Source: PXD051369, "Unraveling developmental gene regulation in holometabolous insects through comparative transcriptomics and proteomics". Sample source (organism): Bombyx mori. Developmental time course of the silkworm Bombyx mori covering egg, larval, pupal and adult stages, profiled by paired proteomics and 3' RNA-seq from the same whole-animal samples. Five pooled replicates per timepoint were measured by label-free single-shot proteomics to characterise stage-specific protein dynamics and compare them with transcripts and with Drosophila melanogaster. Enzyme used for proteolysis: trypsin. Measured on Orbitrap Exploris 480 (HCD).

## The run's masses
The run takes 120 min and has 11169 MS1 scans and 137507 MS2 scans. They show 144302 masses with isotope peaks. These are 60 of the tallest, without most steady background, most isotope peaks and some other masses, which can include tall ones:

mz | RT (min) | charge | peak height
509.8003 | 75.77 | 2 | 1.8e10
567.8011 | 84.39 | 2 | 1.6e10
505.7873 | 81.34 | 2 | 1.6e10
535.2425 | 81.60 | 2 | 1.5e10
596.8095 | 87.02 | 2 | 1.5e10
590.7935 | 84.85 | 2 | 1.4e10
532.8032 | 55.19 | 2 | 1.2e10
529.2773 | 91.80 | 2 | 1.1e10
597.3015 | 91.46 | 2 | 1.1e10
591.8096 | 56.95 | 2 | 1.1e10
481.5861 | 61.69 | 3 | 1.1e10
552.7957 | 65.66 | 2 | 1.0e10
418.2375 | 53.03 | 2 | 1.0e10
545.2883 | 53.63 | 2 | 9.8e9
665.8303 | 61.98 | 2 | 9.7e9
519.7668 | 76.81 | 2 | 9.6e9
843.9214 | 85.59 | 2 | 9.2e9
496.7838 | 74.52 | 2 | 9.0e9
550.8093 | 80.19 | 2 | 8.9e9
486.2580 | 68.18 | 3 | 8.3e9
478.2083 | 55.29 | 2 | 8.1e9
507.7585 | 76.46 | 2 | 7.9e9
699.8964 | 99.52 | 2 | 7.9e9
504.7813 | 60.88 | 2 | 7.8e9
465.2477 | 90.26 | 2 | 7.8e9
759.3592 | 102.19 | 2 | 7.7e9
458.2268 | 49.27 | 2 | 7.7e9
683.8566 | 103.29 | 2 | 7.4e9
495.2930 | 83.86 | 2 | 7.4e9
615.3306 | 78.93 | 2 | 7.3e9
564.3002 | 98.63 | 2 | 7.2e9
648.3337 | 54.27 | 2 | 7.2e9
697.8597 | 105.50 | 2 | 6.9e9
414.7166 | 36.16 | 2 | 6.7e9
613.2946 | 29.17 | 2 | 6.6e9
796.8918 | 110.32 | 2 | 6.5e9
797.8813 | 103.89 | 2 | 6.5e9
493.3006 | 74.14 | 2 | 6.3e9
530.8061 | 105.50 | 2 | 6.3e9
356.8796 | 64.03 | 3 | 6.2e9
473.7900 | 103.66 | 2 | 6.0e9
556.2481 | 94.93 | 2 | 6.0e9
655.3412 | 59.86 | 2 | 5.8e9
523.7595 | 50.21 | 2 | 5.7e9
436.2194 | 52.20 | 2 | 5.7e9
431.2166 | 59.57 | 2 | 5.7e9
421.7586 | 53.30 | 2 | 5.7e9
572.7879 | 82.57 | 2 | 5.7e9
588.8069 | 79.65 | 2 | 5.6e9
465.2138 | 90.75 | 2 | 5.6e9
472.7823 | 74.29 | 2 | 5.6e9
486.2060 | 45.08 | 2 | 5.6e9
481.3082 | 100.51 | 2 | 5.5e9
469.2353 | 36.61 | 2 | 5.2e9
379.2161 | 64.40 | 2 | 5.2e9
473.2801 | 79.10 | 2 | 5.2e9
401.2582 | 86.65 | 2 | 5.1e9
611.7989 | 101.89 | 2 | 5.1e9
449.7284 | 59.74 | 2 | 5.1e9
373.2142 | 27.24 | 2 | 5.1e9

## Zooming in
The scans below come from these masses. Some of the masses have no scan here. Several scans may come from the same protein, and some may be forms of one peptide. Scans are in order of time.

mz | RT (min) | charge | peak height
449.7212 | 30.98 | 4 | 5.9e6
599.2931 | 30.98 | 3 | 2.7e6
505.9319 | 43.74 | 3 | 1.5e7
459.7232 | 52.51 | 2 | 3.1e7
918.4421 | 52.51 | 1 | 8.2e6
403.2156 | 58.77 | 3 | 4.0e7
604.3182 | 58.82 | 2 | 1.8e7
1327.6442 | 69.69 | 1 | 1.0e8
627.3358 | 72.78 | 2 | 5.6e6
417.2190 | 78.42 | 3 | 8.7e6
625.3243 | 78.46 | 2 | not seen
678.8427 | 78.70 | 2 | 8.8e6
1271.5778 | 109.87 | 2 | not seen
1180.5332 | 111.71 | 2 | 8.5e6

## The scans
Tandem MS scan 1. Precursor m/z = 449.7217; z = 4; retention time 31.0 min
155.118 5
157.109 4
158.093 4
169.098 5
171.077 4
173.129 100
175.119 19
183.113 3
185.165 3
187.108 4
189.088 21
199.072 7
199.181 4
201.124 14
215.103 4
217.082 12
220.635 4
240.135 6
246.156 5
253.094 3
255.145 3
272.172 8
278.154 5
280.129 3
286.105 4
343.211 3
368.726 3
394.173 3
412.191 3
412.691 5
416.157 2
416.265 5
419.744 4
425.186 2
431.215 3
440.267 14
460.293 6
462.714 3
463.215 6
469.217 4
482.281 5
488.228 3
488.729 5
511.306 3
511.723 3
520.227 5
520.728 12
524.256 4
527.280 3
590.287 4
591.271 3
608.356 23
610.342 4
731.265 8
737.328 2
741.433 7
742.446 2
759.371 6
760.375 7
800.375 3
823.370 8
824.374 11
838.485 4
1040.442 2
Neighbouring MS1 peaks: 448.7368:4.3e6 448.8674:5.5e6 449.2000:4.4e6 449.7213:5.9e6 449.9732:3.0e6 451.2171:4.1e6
Possible sequences:
1. YDHEGEVTEKPAPAPR	99%
From: GB1/RHD3-type G domain-containing protein (A0A8R1WJ99)
Assigned peaks:
155.118 5 ?
157.109 4 y1-H2O
158.093 4 y1-NH3
169.098 5 ?
171.077 4 ?
173.129 100 ?
175.119 19 y1
183.113 3 ?
185.165 3 ?
187.108 4 ?
189.088 21 ?
199.072 7 ?
199.181 4 ?
201.124 14 ?
215.103 4 ?
217.082 12 ?
220.635 4 y4^2
240.135 6 APA internal
246.156 5 y7^3
253.094 3 ?
255.145 3 y2-NH3
272.172 8 y2
278.154 5 ?
280.129 3 ?
286.105 4 ?
343.211 3 y3
368.726 3 y7^2
394.173 3 ?
412.191 3 ?
412.691 5 ?
416.157 2 b3
416.265 5 ?
419.744 4 ?
425.186 2 ?
431.215 3 ?
440.267 14 y4
460.293 6 ?
462.714 3 ?
463.215 6 ?
469.217 4 ?
482.281 5 ?
488.228 3 ?
488.729 5 ?
511.306 3 y5
511.723 3 ?
520.227 5 ?
520.728 12 ?
524.256 4 ?
527.280 3 ?
590.287 4 ?
591.271 3 ?
608.356 23 y6
610.342 4 ?
731.265 8 b6
737.328 2 ?
741.433 7 ?
742.446 2 ?
759.371 6 ?
760.375 7 ?
800.375 3 ?
823.370 8 ?
824.374 11 ?
838.485 4 ?
1040.442 2 ?

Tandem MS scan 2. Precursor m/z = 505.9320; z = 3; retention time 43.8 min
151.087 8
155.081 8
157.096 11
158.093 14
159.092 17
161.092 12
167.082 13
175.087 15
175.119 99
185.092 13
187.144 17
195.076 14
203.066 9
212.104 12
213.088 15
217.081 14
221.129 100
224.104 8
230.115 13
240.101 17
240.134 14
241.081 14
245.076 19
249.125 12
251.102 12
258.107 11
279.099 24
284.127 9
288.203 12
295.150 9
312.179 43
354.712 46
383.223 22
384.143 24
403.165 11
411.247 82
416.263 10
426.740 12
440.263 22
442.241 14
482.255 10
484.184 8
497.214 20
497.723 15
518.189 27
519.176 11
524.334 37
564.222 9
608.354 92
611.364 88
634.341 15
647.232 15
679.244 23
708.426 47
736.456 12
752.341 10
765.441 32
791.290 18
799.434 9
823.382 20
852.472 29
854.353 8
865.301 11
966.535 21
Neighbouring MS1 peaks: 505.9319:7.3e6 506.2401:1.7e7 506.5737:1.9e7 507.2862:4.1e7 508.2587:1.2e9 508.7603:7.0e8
Possible sequences:
1. TFDSVTEKPAPAPR	90%
From: a variant or close relative of GB1/RHD3-type G domain-containing protein (A0A8R1WJ99)
Assigned peaks:
151.087 8 ?
155.081 8 ?
157.096 11 ?
158.093 14 y1-NH3
159.092 17 ?
161.092 12 ?
167.082 13 ?
175.087 15 ?
175.119 99 y1
185.092 13 ?
187.144 17 ?
195.076 14 ?
203.066 9 ?
212.104 12 ?
213.088 15 ?
217.081 14 ?
221.129 100 a2
224.104 8 ?
230.115 13 ?
240.101 17 ?
240.134 14 APA internal
241.081 14 ?
245.076 19 ?
249.125 12 b2
251.102 12 ?
258.107 11 ?
279.099 24 ?
284.127 9 ?
288.203 12 ?
295.150 9 ?
312.179 43 ?
354.712 46 ?
383.223 22 ?
384.143 24 ?
403.165 11 ?
411.247 82 ?
416.263 10 ?
426.740 12 ?
440.263 22 y4
442.241 14 ?
482.255 10 ?
484.184 8 ?
497.214 20 ?
497.723 15 ?
518.189 27 ?
519.176 11 ?
524.334 37 ?
564.222 9 ?
608.354 92 y6
611.364 88 ?
634.341 15 y12^2
647.232 15 ?
679.244 23 ?
708.426 47 ?
736.456 12 y7
752.341 10 ?
765.441 32 ?
791.290 18 ?
799.434 9 ?
823.382 20 ?
852.472 29 ?
854.353 8 ?
865.301 11 ?
966.535 21 y9
Probable second peptide in the scan: QEYDESGPSIVHR, 3+, precursor 506.24. Ions: 258.107 b2, 312.179 y2, 411.247 y3, 524.334 y4, 611.364 y5, 765.441 y7, 852.472 y8

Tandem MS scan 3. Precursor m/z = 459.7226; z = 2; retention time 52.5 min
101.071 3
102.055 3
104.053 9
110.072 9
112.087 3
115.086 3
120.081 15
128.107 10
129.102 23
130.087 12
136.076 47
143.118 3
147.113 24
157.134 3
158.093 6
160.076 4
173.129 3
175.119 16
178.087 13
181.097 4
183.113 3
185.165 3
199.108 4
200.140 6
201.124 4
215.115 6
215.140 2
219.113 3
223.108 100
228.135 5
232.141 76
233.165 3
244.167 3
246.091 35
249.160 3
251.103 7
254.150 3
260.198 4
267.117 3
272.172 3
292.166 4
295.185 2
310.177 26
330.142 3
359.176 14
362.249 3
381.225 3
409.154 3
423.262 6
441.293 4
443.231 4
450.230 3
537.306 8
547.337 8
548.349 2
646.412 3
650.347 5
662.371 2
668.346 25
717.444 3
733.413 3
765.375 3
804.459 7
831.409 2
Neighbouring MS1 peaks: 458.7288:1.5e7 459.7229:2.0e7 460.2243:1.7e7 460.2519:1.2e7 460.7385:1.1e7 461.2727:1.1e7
Possible sequences:
1. SYMNIYK	99%
From: GB1/RHD3-type G domain-containing protein (A0A8R1WJ99)
Assigned peaks:
101.071 3 ?
102.055 3 ?
104.053 9 imm(M)
110.072 9 ?
112.087 3 ?
115.086 3 ?
120.081 15 ?
128.107 10 ?
129.102 23 y1-H2O
130.087 12 y1-NH3
136.076 47 imm(Y)
143.118 3 ?
147.113 24 y1
157.134 3 ?
158.093 6 ?
160.076 4 ?
173.129 3 ?
175.119 16 ?
178.087 13 ?
181.097 4 ?
183.113 3 ?
185.165 3 ?
199.108 4 ?
200.140 6 NI-CO internal
201.124 4 ?
215.115 6 ?
215.140 2 ?
219.113 3 ?
223.108 100 a2
228.135 5 NI internal
232.141 76 ?
233.165 3 ?
244.167 3 ?
246.091 35 MN internal
249.160 3 ?
251.103 7 b2
254.150 3 ?
260.198 4 ?
267.117 3 ?
272.172 3 ?
292.166 4 y2-H2O
295.185 2 ?
310.177 26 y2
330.142 3 ?
359.176 14 MNI internal
362.249 3 ?
381.225 3 ?
409.154 3 YMN internal
423.262 6 y3
441.293 4 ?
443.231 4 ?
450.230 3 ?
537.306 8 y4
547.337 8 ?
548.349 2 ?
646.412 3 ?
650.347 5 ?
662.371 2 ?
668.346 25 y5
717.444 3 ?
733.413 3 ?
765.375 3 ?
804.459 7 ?
831.409 2 y6

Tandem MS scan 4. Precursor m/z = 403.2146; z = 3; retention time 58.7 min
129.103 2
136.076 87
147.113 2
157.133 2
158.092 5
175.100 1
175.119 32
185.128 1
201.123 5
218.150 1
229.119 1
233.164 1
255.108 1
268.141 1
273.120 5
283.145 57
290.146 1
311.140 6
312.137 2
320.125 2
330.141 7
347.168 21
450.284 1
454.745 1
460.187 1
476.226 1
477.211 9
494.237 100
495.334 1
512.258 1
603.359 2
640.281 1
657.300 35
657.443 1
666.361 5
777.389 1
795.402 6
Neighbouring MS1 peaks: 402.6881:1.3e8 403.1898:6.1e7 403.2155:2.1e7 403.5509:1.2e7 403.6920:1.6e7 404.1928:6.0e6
Possible sequences:
1. LADIESEFKR	90%
From: GB1/RHD3-type G domain-containing protein (A0A8R1WJ99)
Assigned peaks:
129.103 2 ?
136.076 87 ?
147.113 2 ?
157.133 2 a2
158.092 5 y1-NH3
175.100 1 ?
175.119 32 y1
185.128 1 b2
201.123 5 ?
218.150 1 ?
229.119 1 ?
233.164 1 ?
255.108 1 ?
268.141 1 ?
273.120 5 ?
283.145 57 ?
290.146 1 ?
311.140 6 ?
312.137 2 ?
320.125 2 ?
330.141 7 ?
347.168 21 ?
450.284 1 y3
454.745 1 y7^2
460.187 1 ?
476.226 1 ?
477.211 9 ?
494.237 100 ?
495.334 1 ?
512.258 1 y8^2
603.359 2 ?
640.281 1 ?
657.300 35 ?
657.443 1 ?
666.361 5 y5
777.389 1 y6-H2O
795.402 6 y6

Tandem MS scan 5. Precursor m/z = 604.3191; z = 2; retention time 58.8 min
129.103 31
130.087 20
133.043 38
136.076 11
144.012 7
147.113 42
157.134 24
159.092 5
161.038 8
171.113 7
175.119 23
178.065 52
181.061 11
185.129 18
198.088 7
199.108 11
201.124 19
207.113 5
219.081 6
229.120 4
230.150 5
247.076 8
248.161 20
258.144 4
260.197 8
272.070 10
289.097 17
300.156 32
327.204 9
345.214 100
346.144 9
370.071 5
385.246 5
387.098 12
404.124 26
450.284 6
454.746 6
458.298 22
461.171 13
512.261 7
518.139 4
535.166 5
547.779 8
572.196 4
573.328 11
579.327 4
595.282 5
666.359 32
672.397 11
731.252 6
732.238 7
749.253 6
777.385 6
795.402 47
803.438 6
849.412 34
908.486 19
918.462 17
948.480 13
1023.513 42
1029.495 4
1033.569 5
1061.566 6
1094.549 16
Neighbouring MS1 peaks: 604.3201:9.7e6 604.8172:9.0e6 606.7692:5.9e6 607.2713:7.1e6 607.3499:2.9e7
The same neutral mass as scan 4, in a different charge state and at about the same time. Recurring here: that scan's b2, y1, y3, y5, y6, y7^2 and y8^2.
Possible sequences:
1. LADIESEFKR	99%
From: GB1/RHD3-type G domain-containing protein (A0A8R1WJ99)
Assigned peaks:
129.103 31 ?
130.087 20 ?
133.043 38 ?
136.076 11 ?
144.012 7 ?
147.113 42 ?
157.134 24 a2
159.092 5 ?
161.038 8 ?
171.113 7 ?
175.119 23 y1
178.065 52 ?
181.061 11 ?
185.129 18 b2
198.088 7 ?
199.108 11 ?
201.124 19 ?
207.113 5 ?
219.081 6 ?
229.120 4 ?
230.150 5 ?
247.076 8 ?
248.161 20 ?
258.144 4 ?
260.197 8 ?
272.070 10 ?
289.097 17 ?
300.156 32 b3
327.204 9 ?
345.214 100 ?
346.144 9 ?
370.071 5 ?
385.246 5 ?
387.098 12 ?
404.124 26 ?
450.284 6 y3
454.746 6 y7^2
458.298 22 ?
461.171 13 ?
512.261 7 y8^2
518.139 4 ?
535.166 5 ?
547.779 8 y9^2
572.196 4 ?
573.328 11 ?
579.327 4 y4
595.282 5 ?
666.359 32 y5
672.397 11 ?
731.252 6 ?
732.238 7 ?
749.253 6 ?
777.385 6 y6-H2O
795.402 47 y6
803.438 6 ?
849.412 34 ?
908.486 19 y7
918.462 17 ?
948.480 13 ?
1023.513 42 y8
1029.495 4 ?
1033.569 5 ?
1061.566 6 ?
1094.549 16 y9

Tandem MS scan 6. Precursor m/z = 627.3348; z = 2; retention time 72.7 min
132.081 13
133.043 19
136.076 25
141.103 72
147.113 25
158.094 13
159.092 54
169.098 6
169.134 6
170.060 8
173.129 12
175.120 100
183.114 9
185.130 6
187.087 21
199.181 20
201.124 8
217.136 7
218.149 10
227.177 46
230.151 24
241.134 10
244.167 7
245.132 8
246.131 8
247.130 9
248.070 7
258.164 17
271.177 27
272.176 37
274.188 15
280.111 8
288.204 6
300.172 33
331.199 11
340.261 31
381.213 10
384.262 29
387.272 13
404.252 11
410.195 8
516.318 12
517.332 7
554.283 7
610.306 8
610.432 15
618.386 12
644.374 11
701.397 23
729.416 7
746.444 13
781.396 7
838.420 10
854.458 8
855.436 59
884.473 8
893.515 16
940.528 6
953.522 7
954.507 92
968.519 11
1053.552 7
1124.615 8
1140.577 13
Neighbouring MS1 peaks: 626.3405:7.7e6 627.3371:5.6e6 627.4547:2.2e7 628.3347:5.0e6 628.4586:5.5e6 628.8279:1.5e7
Possible sequences:
1. LSC[+57.0215]FQTLTGVK	90%
From: Trafficking protein particle complex subunit (101737953, A0A8R1WHS5)
Assigned peaks:
132.081 13 ?
133.043 19 imm(C(cam))
136.076 25 ?
141.103 72 ?
147.113 25 y1
158.094 13 ?
159.092 54 ?
169.098 6 ?
169.134 6 ?
170.060 8 ?
173.129 12 a2
175.120 100 ?
183.114 9 b2-H2O
185.130 6 ?
187.087 21 ?
199.181 20 ?
201.124 8 b2
217.136 7 ?
218.149 10 ?
227.177 46 ?
230.151 24 ?
241.134 10 ?
244.167 7 ?
245.132 8 ?
246.131 8 ?
247.130 9 ?
248.070 7 ?
258.164 17 ?
271.177 27 ?
272.176 37 ?
274.188 15 ?
280.111 8 ?
288.204 6 ?
300.172 33 ?
331.199 11 ?
340.261 31 ?
381.213 10 ?
384.262 29 ?
387.272 13 ?
404.252 11 y4
410.195 8 ?
516.318 12 ?
517.332 7 y5
554.283 7 ?
610.306 8 ?
610.432 15 ?
618.386 12 y6
644.374 11 ?
701.397 23 ?
729.416 7 y7-NH3
746.444 13 y7
781.396 7 ?
838.420 10 ?
854.458 8 ?
855.436 59 ?
884.473 8 ?
893.515 16 y8
940.528 6 ?
953.522 7 ?
954.507 92 ?
968.519 11 ?
1053.552 7 y9
1124.615 8 ?
1140.577 13 y10

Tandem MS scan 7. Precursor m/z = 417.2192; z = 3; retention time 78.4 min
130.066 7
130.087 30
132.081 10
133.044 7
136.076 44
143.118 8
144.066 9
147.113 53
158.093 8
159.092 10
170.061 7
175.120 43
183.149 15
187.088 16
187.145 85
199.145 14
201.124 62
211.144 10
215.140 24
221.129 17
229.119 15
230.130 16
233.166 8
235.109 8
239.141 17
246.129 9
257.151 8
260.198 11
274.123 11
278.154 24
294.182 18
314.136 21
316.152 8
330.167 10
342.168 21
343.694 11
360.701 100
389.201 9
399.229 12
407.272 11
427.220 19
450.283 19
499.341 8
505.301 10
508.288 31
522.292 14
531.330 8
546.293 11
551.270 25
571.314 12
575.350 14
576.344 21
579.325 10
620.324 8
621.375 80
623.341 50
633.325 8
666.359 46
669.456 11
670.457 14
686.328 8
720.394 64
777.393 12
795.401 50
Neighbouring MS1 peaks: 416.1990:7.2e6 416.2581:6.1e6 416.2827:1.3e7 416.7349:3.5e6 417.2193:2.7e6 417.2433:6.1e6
Relative to scan 5, this peptide measures about 42.01 Da heavier. Shared peaks include scan 5's y1, y3, y4, y5 and y6. Moved by the same mass: that scan's b3 to 342.168.
Possible sequences:
1. [+42.0106]-LADIESEFKR	85%
From: GB1/RHD3-type G domain-containing protein (A0A8R1WJ99)
Assigned peaks:
130.066 7 ?
130.087 30 ?
132.081 10 ?
133.044 7 ?
136.076 44 ?
143.118 8 ?
144.066 9 ?
147.113 53 ?
158.093 8 y1-NH3
159.092 10 ?
170.061 7 ?
175.120 43 y1
183.149 15 ?
187.088 16 ?
187.145 85 ?
199.145 14 a2
201.124 62 ?
211.144 10 ?
215.140 24 ?
221.129 17 ?
229.119 15 ?
230.130 16 ?
233.166 8 ?
235.109 8 ?
239.141 17 ?
246.129 9 ?
257.151 8 ?
260.198 11 ?
274.123 11 ?
278.154 24 ?
294.182 18 ?
314.136 21 ?
316.152 8 ?
330.167 10 ?
342.168 21 b3
343.694 11 ?
360.701 100 ?
389.201 9 y6-H2O^2
399.229 12 ?
407.272 11 ?
427.220 19 ?
450.283 19 y3
499.341 8 ?
505.301 10 ?
508.288 31 ?
522.292 14 ?
531.330 8 ?
546.293 11 ?
551.270 25 ?
571.314 12 ?
575.350 14 ?
576.344 21 ?
579.325 10 y4
620.324 8 ?
621.375 80 ?
623.341 50 ?
633.325 8 ?
666.359 46 y5
669.456 11 ?
670.457 14 ?
686.328 8 ?
720.394 64 ?
777.393 12 y6-H2O
795.401 50 y6

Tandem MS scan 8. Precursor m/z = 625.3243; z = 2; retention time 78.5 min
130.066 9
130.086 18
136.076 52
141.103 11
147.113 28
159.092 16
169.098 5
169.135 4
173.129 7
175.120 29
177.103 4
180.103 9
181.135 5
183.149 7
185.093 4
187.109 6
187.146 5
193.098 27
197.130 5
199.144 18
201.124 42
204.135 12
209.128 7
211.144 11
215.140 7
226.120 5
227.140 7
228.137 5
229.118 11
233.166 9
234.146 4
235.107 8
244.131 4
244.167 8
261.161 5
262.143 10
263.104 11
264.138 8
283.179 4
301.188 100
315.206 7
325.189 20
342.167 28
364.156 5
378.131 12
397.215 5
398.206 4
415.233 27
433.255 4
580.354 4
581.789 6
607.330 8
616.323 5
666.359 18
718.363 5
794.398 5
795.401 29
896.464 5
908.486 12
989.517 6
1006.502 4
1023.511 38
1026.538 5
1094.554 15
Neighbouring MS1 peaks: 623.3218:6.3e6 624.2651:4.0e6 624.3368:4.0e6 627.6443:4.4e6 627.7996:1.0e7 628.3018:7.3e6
The same neutral mass as scan 7, at another charge and at about the same time. The peaks in common include scan 7's b3, y1, y5 and y6.
Possible sequences:
1. [+42.0106]-LADIESEFKR	80%
From: GB1/RHD3-type G domain-containing protein (A0A8R1WJ99), if the peptide is right
Assigned peaks:
130.066 9 ?
130.086 18 ?
136.076 52 ?
141.103 11 ?
147.113 28 ?
159.092 16 ?
169.098 5 ?
169.135 4 ?
173.129 7 ?
175.120 29 y1
177.103 4 ?
180.103 9 ?
181.135 5 ?
183.149 7 ?
185.093 4 ?
187.109 6 ?
187.146 5 ?
193.098 27 ?
197.130 5 ?
199.144 18 a2
201.124 42 ?
204.135 12 ?
209.128 7 b2-H2O
211.144 11 ?
215.140 7 ?
226.120 5 ?
227.140 7 b2
228.137 5 ?
229.118 11 ?
233.166 9 ?
234.146 4 ?
235.107 8 ?
244.131 4 ?
244.167 8 ?
261.161 5 ?
262.143 10 ?
263.104 11 ?
264.138 8 ?
283.179 4 ?
301.188 100 ?
315.206 7 ?
325.189 20 ?
342.167 28 b3
364.156 5 ?
378.131 12 ?
397.215 5 ?
398.206 4 y6^2
415.233 27 ?
433.255 4 y3-NH3
580.354 4 ?
581.789 6 ?
607.330 8 ?
616.323 5 p-H2O^2
666.359 18 y5
718.363 5 ?
794.398 5 ?
795.401 29 y6
896.464 5 ?
908.486 12 y7
989.517 6 ?
1006.502 4 ?
1023.511 38 y8
1026.538 5 ?
1094.554 15 y9

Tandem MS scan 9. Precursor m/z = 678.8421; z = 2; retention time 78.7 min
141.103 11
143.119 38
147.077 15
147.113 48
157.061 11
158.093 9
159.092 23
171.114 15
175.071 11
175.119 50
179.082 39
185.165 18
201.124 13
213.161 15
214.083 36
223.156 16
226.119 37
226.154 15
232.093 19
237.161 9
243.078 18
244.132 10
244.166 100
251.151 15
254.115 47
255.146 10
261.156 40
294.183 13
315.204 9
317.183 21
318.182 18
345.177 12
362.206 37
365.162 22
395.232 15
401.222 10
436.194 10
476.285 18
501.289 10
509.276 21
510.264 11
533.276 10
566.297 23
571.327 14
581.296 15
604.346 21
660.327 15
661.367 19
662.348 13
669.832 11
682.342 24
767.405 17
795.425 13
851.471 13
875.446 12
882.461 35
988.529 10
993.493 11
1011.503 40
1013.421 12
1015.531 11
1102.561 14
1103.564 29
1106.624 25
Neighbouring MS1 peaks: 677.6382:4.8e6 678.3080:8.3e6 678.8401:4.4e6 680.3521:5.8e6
Possible sequences:
1. SSGIESLTADTFK with an M+1 precursor	99%
From: Trafficking protein particle complex subunit (101737953, A0A8R1WHS5)
Assigned peaks:
141.103 11 ?
143.119 38 ?
147.077 15 a2
147.113 48 y1
157.061 11 b2-H2O
158.093 9 ?
159.092 23 ?
171.114 15 ?
175.071 11 b2
175.119 50 ?
179.082 39 ?
185.165 18 ?
201.124 13 ?
213.161 15 ?
214.083 36 b3-H2O
223.156 16 ?
226.119 37 ?
226.154 15 ?
232.093 19 b3
237.161 9 ?
243.078 18 ?
244.132 10 ?
244.166 100 ?
251.151 15 ?
254.115 47 ?
255.146 10 ?
261.156 40 ?
294.183 13 y2
315.204 9 ?
317.183 21 a4
318.182 18 ?
345.177 12 b4
362.206 37 ?
365.162 22 ?
395.232 15 y3
401.222 10 ?
436.194 10 ?
476.285 18 ?
501.289 10 ?
509.276 21 ?
510.264 11 y4
533.276 10 ?
566.297 23 ?
571.327 14 ?
581.296 15 y5
604.346 21 ?
660.327 15 ?
661.367 19 ?
662.348 13 ?
669.832 11 p-NH3^2
682.342 24 y6
767.405 17 ?
795.425 13 y7
851.471 13 ?
875.446 12 ?
882.461 35 y8
988.529 10 ?
993.493 11 y9-H2O
1011.503 40 y9
1013.421 12 ?
1015.531 11 ?
1102.561 14 ?
1103.564 29 ?
1106.624 25 ?

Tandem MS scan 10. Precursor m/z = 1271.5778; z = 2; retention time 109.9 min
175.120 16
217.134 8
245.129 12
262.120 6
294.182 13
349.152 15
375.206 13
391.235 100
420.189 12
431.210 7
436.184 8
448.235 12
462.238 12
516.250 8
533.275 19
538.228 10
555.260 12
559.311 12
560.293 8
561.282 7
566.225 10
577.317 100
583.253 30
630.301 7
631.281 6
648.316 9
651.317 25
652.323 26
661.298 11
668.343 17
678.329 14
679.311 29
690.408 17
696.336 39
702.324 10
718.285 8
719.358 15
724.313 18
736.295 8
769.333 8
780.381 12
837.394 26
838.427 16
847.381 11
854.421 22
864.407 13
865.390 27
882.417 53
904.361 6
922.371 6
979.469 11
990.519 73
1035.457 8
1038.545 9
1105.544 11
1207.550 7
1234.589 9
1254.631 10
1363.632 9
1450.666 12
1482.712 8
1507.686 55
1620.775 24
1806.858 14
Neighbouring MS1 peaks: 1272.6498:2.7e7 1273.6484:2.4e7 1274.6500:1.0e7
Possible sequences:
1. YGAGGGGSEWLGSEEDPLQGFSWR	90%
From: GB1/RHD3-type G domain-containing protein (A0A8R1WJ99)
Assigned peaks:
175.120 16 y1
217.134 8 ?
245.129 12 ?
262.120 6 ?
294.182 13 ?
349.152 15 b4
375.206 13 ?
391.235 100 ?
420.189 12 QGFS internal
431.210 7 y3-NH3
436.184 8 ?
448.235 12 y3
462.238 12 ?
516.250 8 SEWL internal
533.275 19 ?
538.228 10 ?
555.260 12 ?
559.311 12 ?
560.293 8 ?
561.282 7 ?
566.225 10 ?
577.317 100 ?
583.253 30 ?
630.301 7 ?
631.281 6 ?
648.316 9 ?
651.317 25 ?
652.323 26 y5
661.298 11 ?
668.343 17 ?
678.329 14 ?
679.311 29 ?
690.408 17 ?
696.336 39 ?
702.324 10 ?
718.285 8 b9-H2O
719.358 15 ?
724.313 18 ?
736.295 8 b9
769.333 8 ?
780.381 12 y6
837.394 26 ?
838.427 16 ?
847.381 11 ?
854.421 22 ?
864.407 13 ?
865.390 27 ?
882.417 53 ?
904.361 6 b10-H2O
922.371 6 b10
979.469 11 ?
990.519 73 y8
1035.457 8 b11
1038.545 9 ?
1105.544 11 y9
1207.550 7 ?
1234.589 9 y10
1254.631 10 ?
1363.632 9 y11
1450.666 12 y12
1482.712 8 ?
1507.686 55 y13
1620.775 24 y14
1806.858 14 y15

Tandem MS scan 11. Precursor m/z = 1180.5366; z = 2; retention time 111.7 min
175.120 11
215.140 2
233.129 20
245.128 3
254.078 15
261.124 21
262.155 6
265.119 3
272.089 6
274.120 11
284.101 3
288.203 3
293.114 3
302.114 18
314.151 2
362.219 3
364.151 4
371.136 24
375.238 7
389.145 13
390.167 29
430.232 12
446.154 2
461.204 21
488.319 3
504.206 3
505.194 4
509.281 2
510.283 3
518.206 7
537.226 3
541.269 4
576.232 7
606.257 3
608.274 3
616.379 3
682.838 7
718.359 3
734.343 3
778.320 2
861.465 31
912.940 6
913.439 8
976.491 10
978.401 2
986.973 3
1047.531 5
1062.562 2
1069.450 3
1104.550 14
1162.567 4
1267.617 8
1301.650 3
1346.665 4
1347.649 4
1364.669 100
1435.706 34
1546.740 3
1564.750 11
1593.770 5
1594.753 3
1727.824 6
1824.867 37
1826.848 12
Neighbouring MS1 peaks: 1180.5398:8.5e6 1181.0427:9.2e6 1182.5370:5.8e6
Possible sequences:
1. DWSFPYEAPYGADGGMQILSR	99%
From: GB1/RHD3-type G domain-containing protein (A0A8R1WJ99)
Assigned peaks:
175.120 11 y1
215.140 2 ?
233.129 20 PY-CO internal
245.128 3 y2-NH3
254.078 15 ?
261.124 21 PY internal
262.155 6 y2
265.119 3 YE-CO internal
272.089 6 ?
274.120 11 a2
284.101 3 b2-H2O
288.203 3 ?
293.114 3 YE internal
302.114 18 b2
314.151 2 ?
362.219 3 ?
364.151 4 YEA internal
371.136 24 b3-H2O
375.238 7 y3
389.145 13 b3
390.167 29 PYE internal
430.232 12 ?
446.154 2 ?
461.204 21 PYEA internal
488.319 3 y4
504.206 3 ?
505.194 4 ?
509.281 2 ?
510.283 3 ?
518.206 7 b4-H2O
537.226 3 ?
541.269 4 ?
576.232 7 ?
606.257 3 ?
608.274 3 ?
616.379 3 y5
682.838 7 y13^2
718.359 3 y14^2
734.343 3 ?
778.320 2 b6-H2O
861.465 31 y8
912.940 6 y17^2
913.439 8 y17^2 isotope
976.491 10 y9
978.401 2 b8-H2O
986.973 3 ?
1047.531 5 y10
1062.562 2 ?
1069.450 3 ?
1104.550 14 y11
1162.567 4 ?
1267.617 8 y12
1301.650 3 ?
1346.665 4 y13-H2O
1347.649 4 y13-NH3
1364.669 100 y13
1435.706 34 y14
1546.740 3 y15-H2O
1564.750 11 y15
1593.770 5 ?
1594.753 3 ?
1727.824 6 y16
1824.867 37 y17
1826.848 12 ?

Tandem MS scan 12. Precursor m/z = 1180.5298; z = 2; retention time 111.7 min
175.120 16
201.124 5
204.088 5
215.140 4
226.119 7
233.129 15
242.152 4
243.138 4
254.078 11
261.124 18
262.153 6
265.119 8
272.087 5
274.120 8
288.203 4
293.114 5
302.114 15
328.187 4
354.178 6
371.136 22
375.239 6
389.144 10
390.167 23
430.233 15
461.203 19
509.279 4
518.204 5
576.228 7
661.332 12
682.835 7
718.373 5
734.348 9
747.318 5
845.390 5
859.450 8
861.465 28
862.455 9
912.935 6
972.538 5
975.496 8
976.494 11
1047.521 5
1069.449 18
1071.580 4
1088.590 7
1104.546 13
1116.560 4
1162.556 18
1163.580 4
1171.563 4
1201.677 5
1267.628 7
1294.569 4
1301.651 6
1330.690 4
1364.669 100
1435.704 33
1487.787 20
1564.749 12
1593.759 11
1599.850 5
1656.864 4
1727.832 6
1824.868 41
Same precursor as scan 11 and at about the same time. Shared peaks include scan 11's y12, y13, y13^2, y14, y15, y16, y17 and y17^2.
Possible sequences:
1. DWSFPYEAPYGADGGMQILSR	90%
From: GB1/RHD3-type G domain-containing protein (A0A8R1WJ99)
Assigned peaks:
175.120 16 y1
201.124 5 LS internal
204.088 5 ?
215.140 4 ?
226.119 7 ?
233.129 15 PY-CO internal
242.152 4 QI internal
243.138 4 ?
254.078 11 ?
261.124 18 PY internal
262.153 6 y2
265.119 8 YE-CO internal
272.087 5 ?
274.120 8 a2
288.203 4 ?
293.114 5 YE internal
302.114 15 b2
328.187 4 ?
354.178 6 ?
371.136 22 b3-H2O
375.239 6 y3
389.144 10 b3
390.167 23 PYE internal
430.233 15 ?
461.203 19 PYEA internal
509.279 4 ?
518.204 5 b4-H2O
576.228 7 ?
661.332 12 ?
682.835 7 y13^2
718.373 5 ?
734.348 9 ?
747.318 5 ?
845.390 5 ?
859.450 8 ?
861.465 28 y8
862.455 9 ?
912.935 6 y17^2
972.538 5 ?
975.496 8 ?
976.494 11 y9
1047.521 5 y10
1069.449 18 ?
1071.580 4 ?
1088.590 7 ?
1104.546 13 y11
1116.560 4 ?
1162.556 18 ?
1163.580 4 ?
1171.563 4 ?
1201.677 5 ?
1267.628 7 y12
1294.569 4 ?
1301.651 6 ?
1330.690 4 ?
1364.669 100 y13
1435.704 33 y14
1487.787 20 ?
1564.749 12 y15
1593.759 11 ?
1599.850 5 ?
1656.864 4 ?
1727.832 6 y16
1824.868 41 y17

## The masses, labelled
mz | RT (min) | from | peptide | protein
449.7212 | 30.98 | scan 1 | YDHEGEVTEKPAPAPR | GB1/RHD3-type G domain-containing protein (A0A8R1WJ99)
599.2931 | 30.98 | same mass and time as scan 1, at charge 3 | YDHEGEVTEKPAPAPR | GB1/RHD3-type G domain-containing protein (A0A8R1WJ99)
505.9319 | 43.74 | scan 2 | TFDSVTEKPAPAPR | a variant or close relative of GB1/RHD3-type G domain-containing protein (A0A8R1WJ99)
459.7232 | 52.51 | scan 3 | SYMNIYK | GB1/RHD3-type G domain-containing protein (A0A8R1WJ99)
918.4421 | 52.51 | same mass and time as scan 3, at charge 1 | SYMNIYK | GB1/RHD3-type G domain-containing protein (A0A8R1WJ99)
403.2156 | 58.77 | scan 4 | LADIESEFKR | GB1/RHD3-type G domain-containing protein (A0A8R1WJ99)
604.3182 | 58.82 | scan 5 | LADIESEFKR | GB1/RHD3-type G domain-containing protein (A0A8R1WJ99)
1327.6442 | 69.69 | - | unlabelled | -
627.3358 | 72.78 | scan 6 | LSC[+57.0215]FQTLTGVK | Trafficking protein particle complex subunit (A0A8R1WHS5)
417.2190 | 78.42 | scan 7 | [+42.0106]-LADIESEFKR | GB1/RHD3-type G domain-containing protein (A0A8R1WJ99)
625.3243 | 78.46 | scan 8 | [+42.0106]-LADIESEFKR (uncertain) | GB1/RHD3-type G domain-containing protein (A0A8R1WJ99), if the peptide is right
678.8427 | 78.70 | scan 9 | SSGIESLTADTFK with an M+1 precursor | Trafficking protein particle complex subunit (A0A8R1WHS5)
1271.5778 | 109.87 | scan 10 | YGAGGGGSEWLGSEEDPLQGFSWR | GB1/RHD3-type G domain-containing protein (A0A8R1WJ99)
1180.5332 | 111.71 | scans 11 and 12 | DWSFPYEAPYGADGGMQILSR | GB1/RHD3-type G domain-containing protein (A0A8R1WJ99)

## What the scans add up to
- Scans 1, 2, 3, 4, 5, 7, 10, 11 and 12: 6 peptides of GB1/RHD3-type G domain-containing protein (A0A8R1WJ99) or of its close relatives. Scan 8 may belong here too.
- Scans 6 and 9: 2 peptides of Trafficking protein particle complex subunit (101737953, A0A8R1WHS5). These scans cover residues 131-154 of its 217 residues.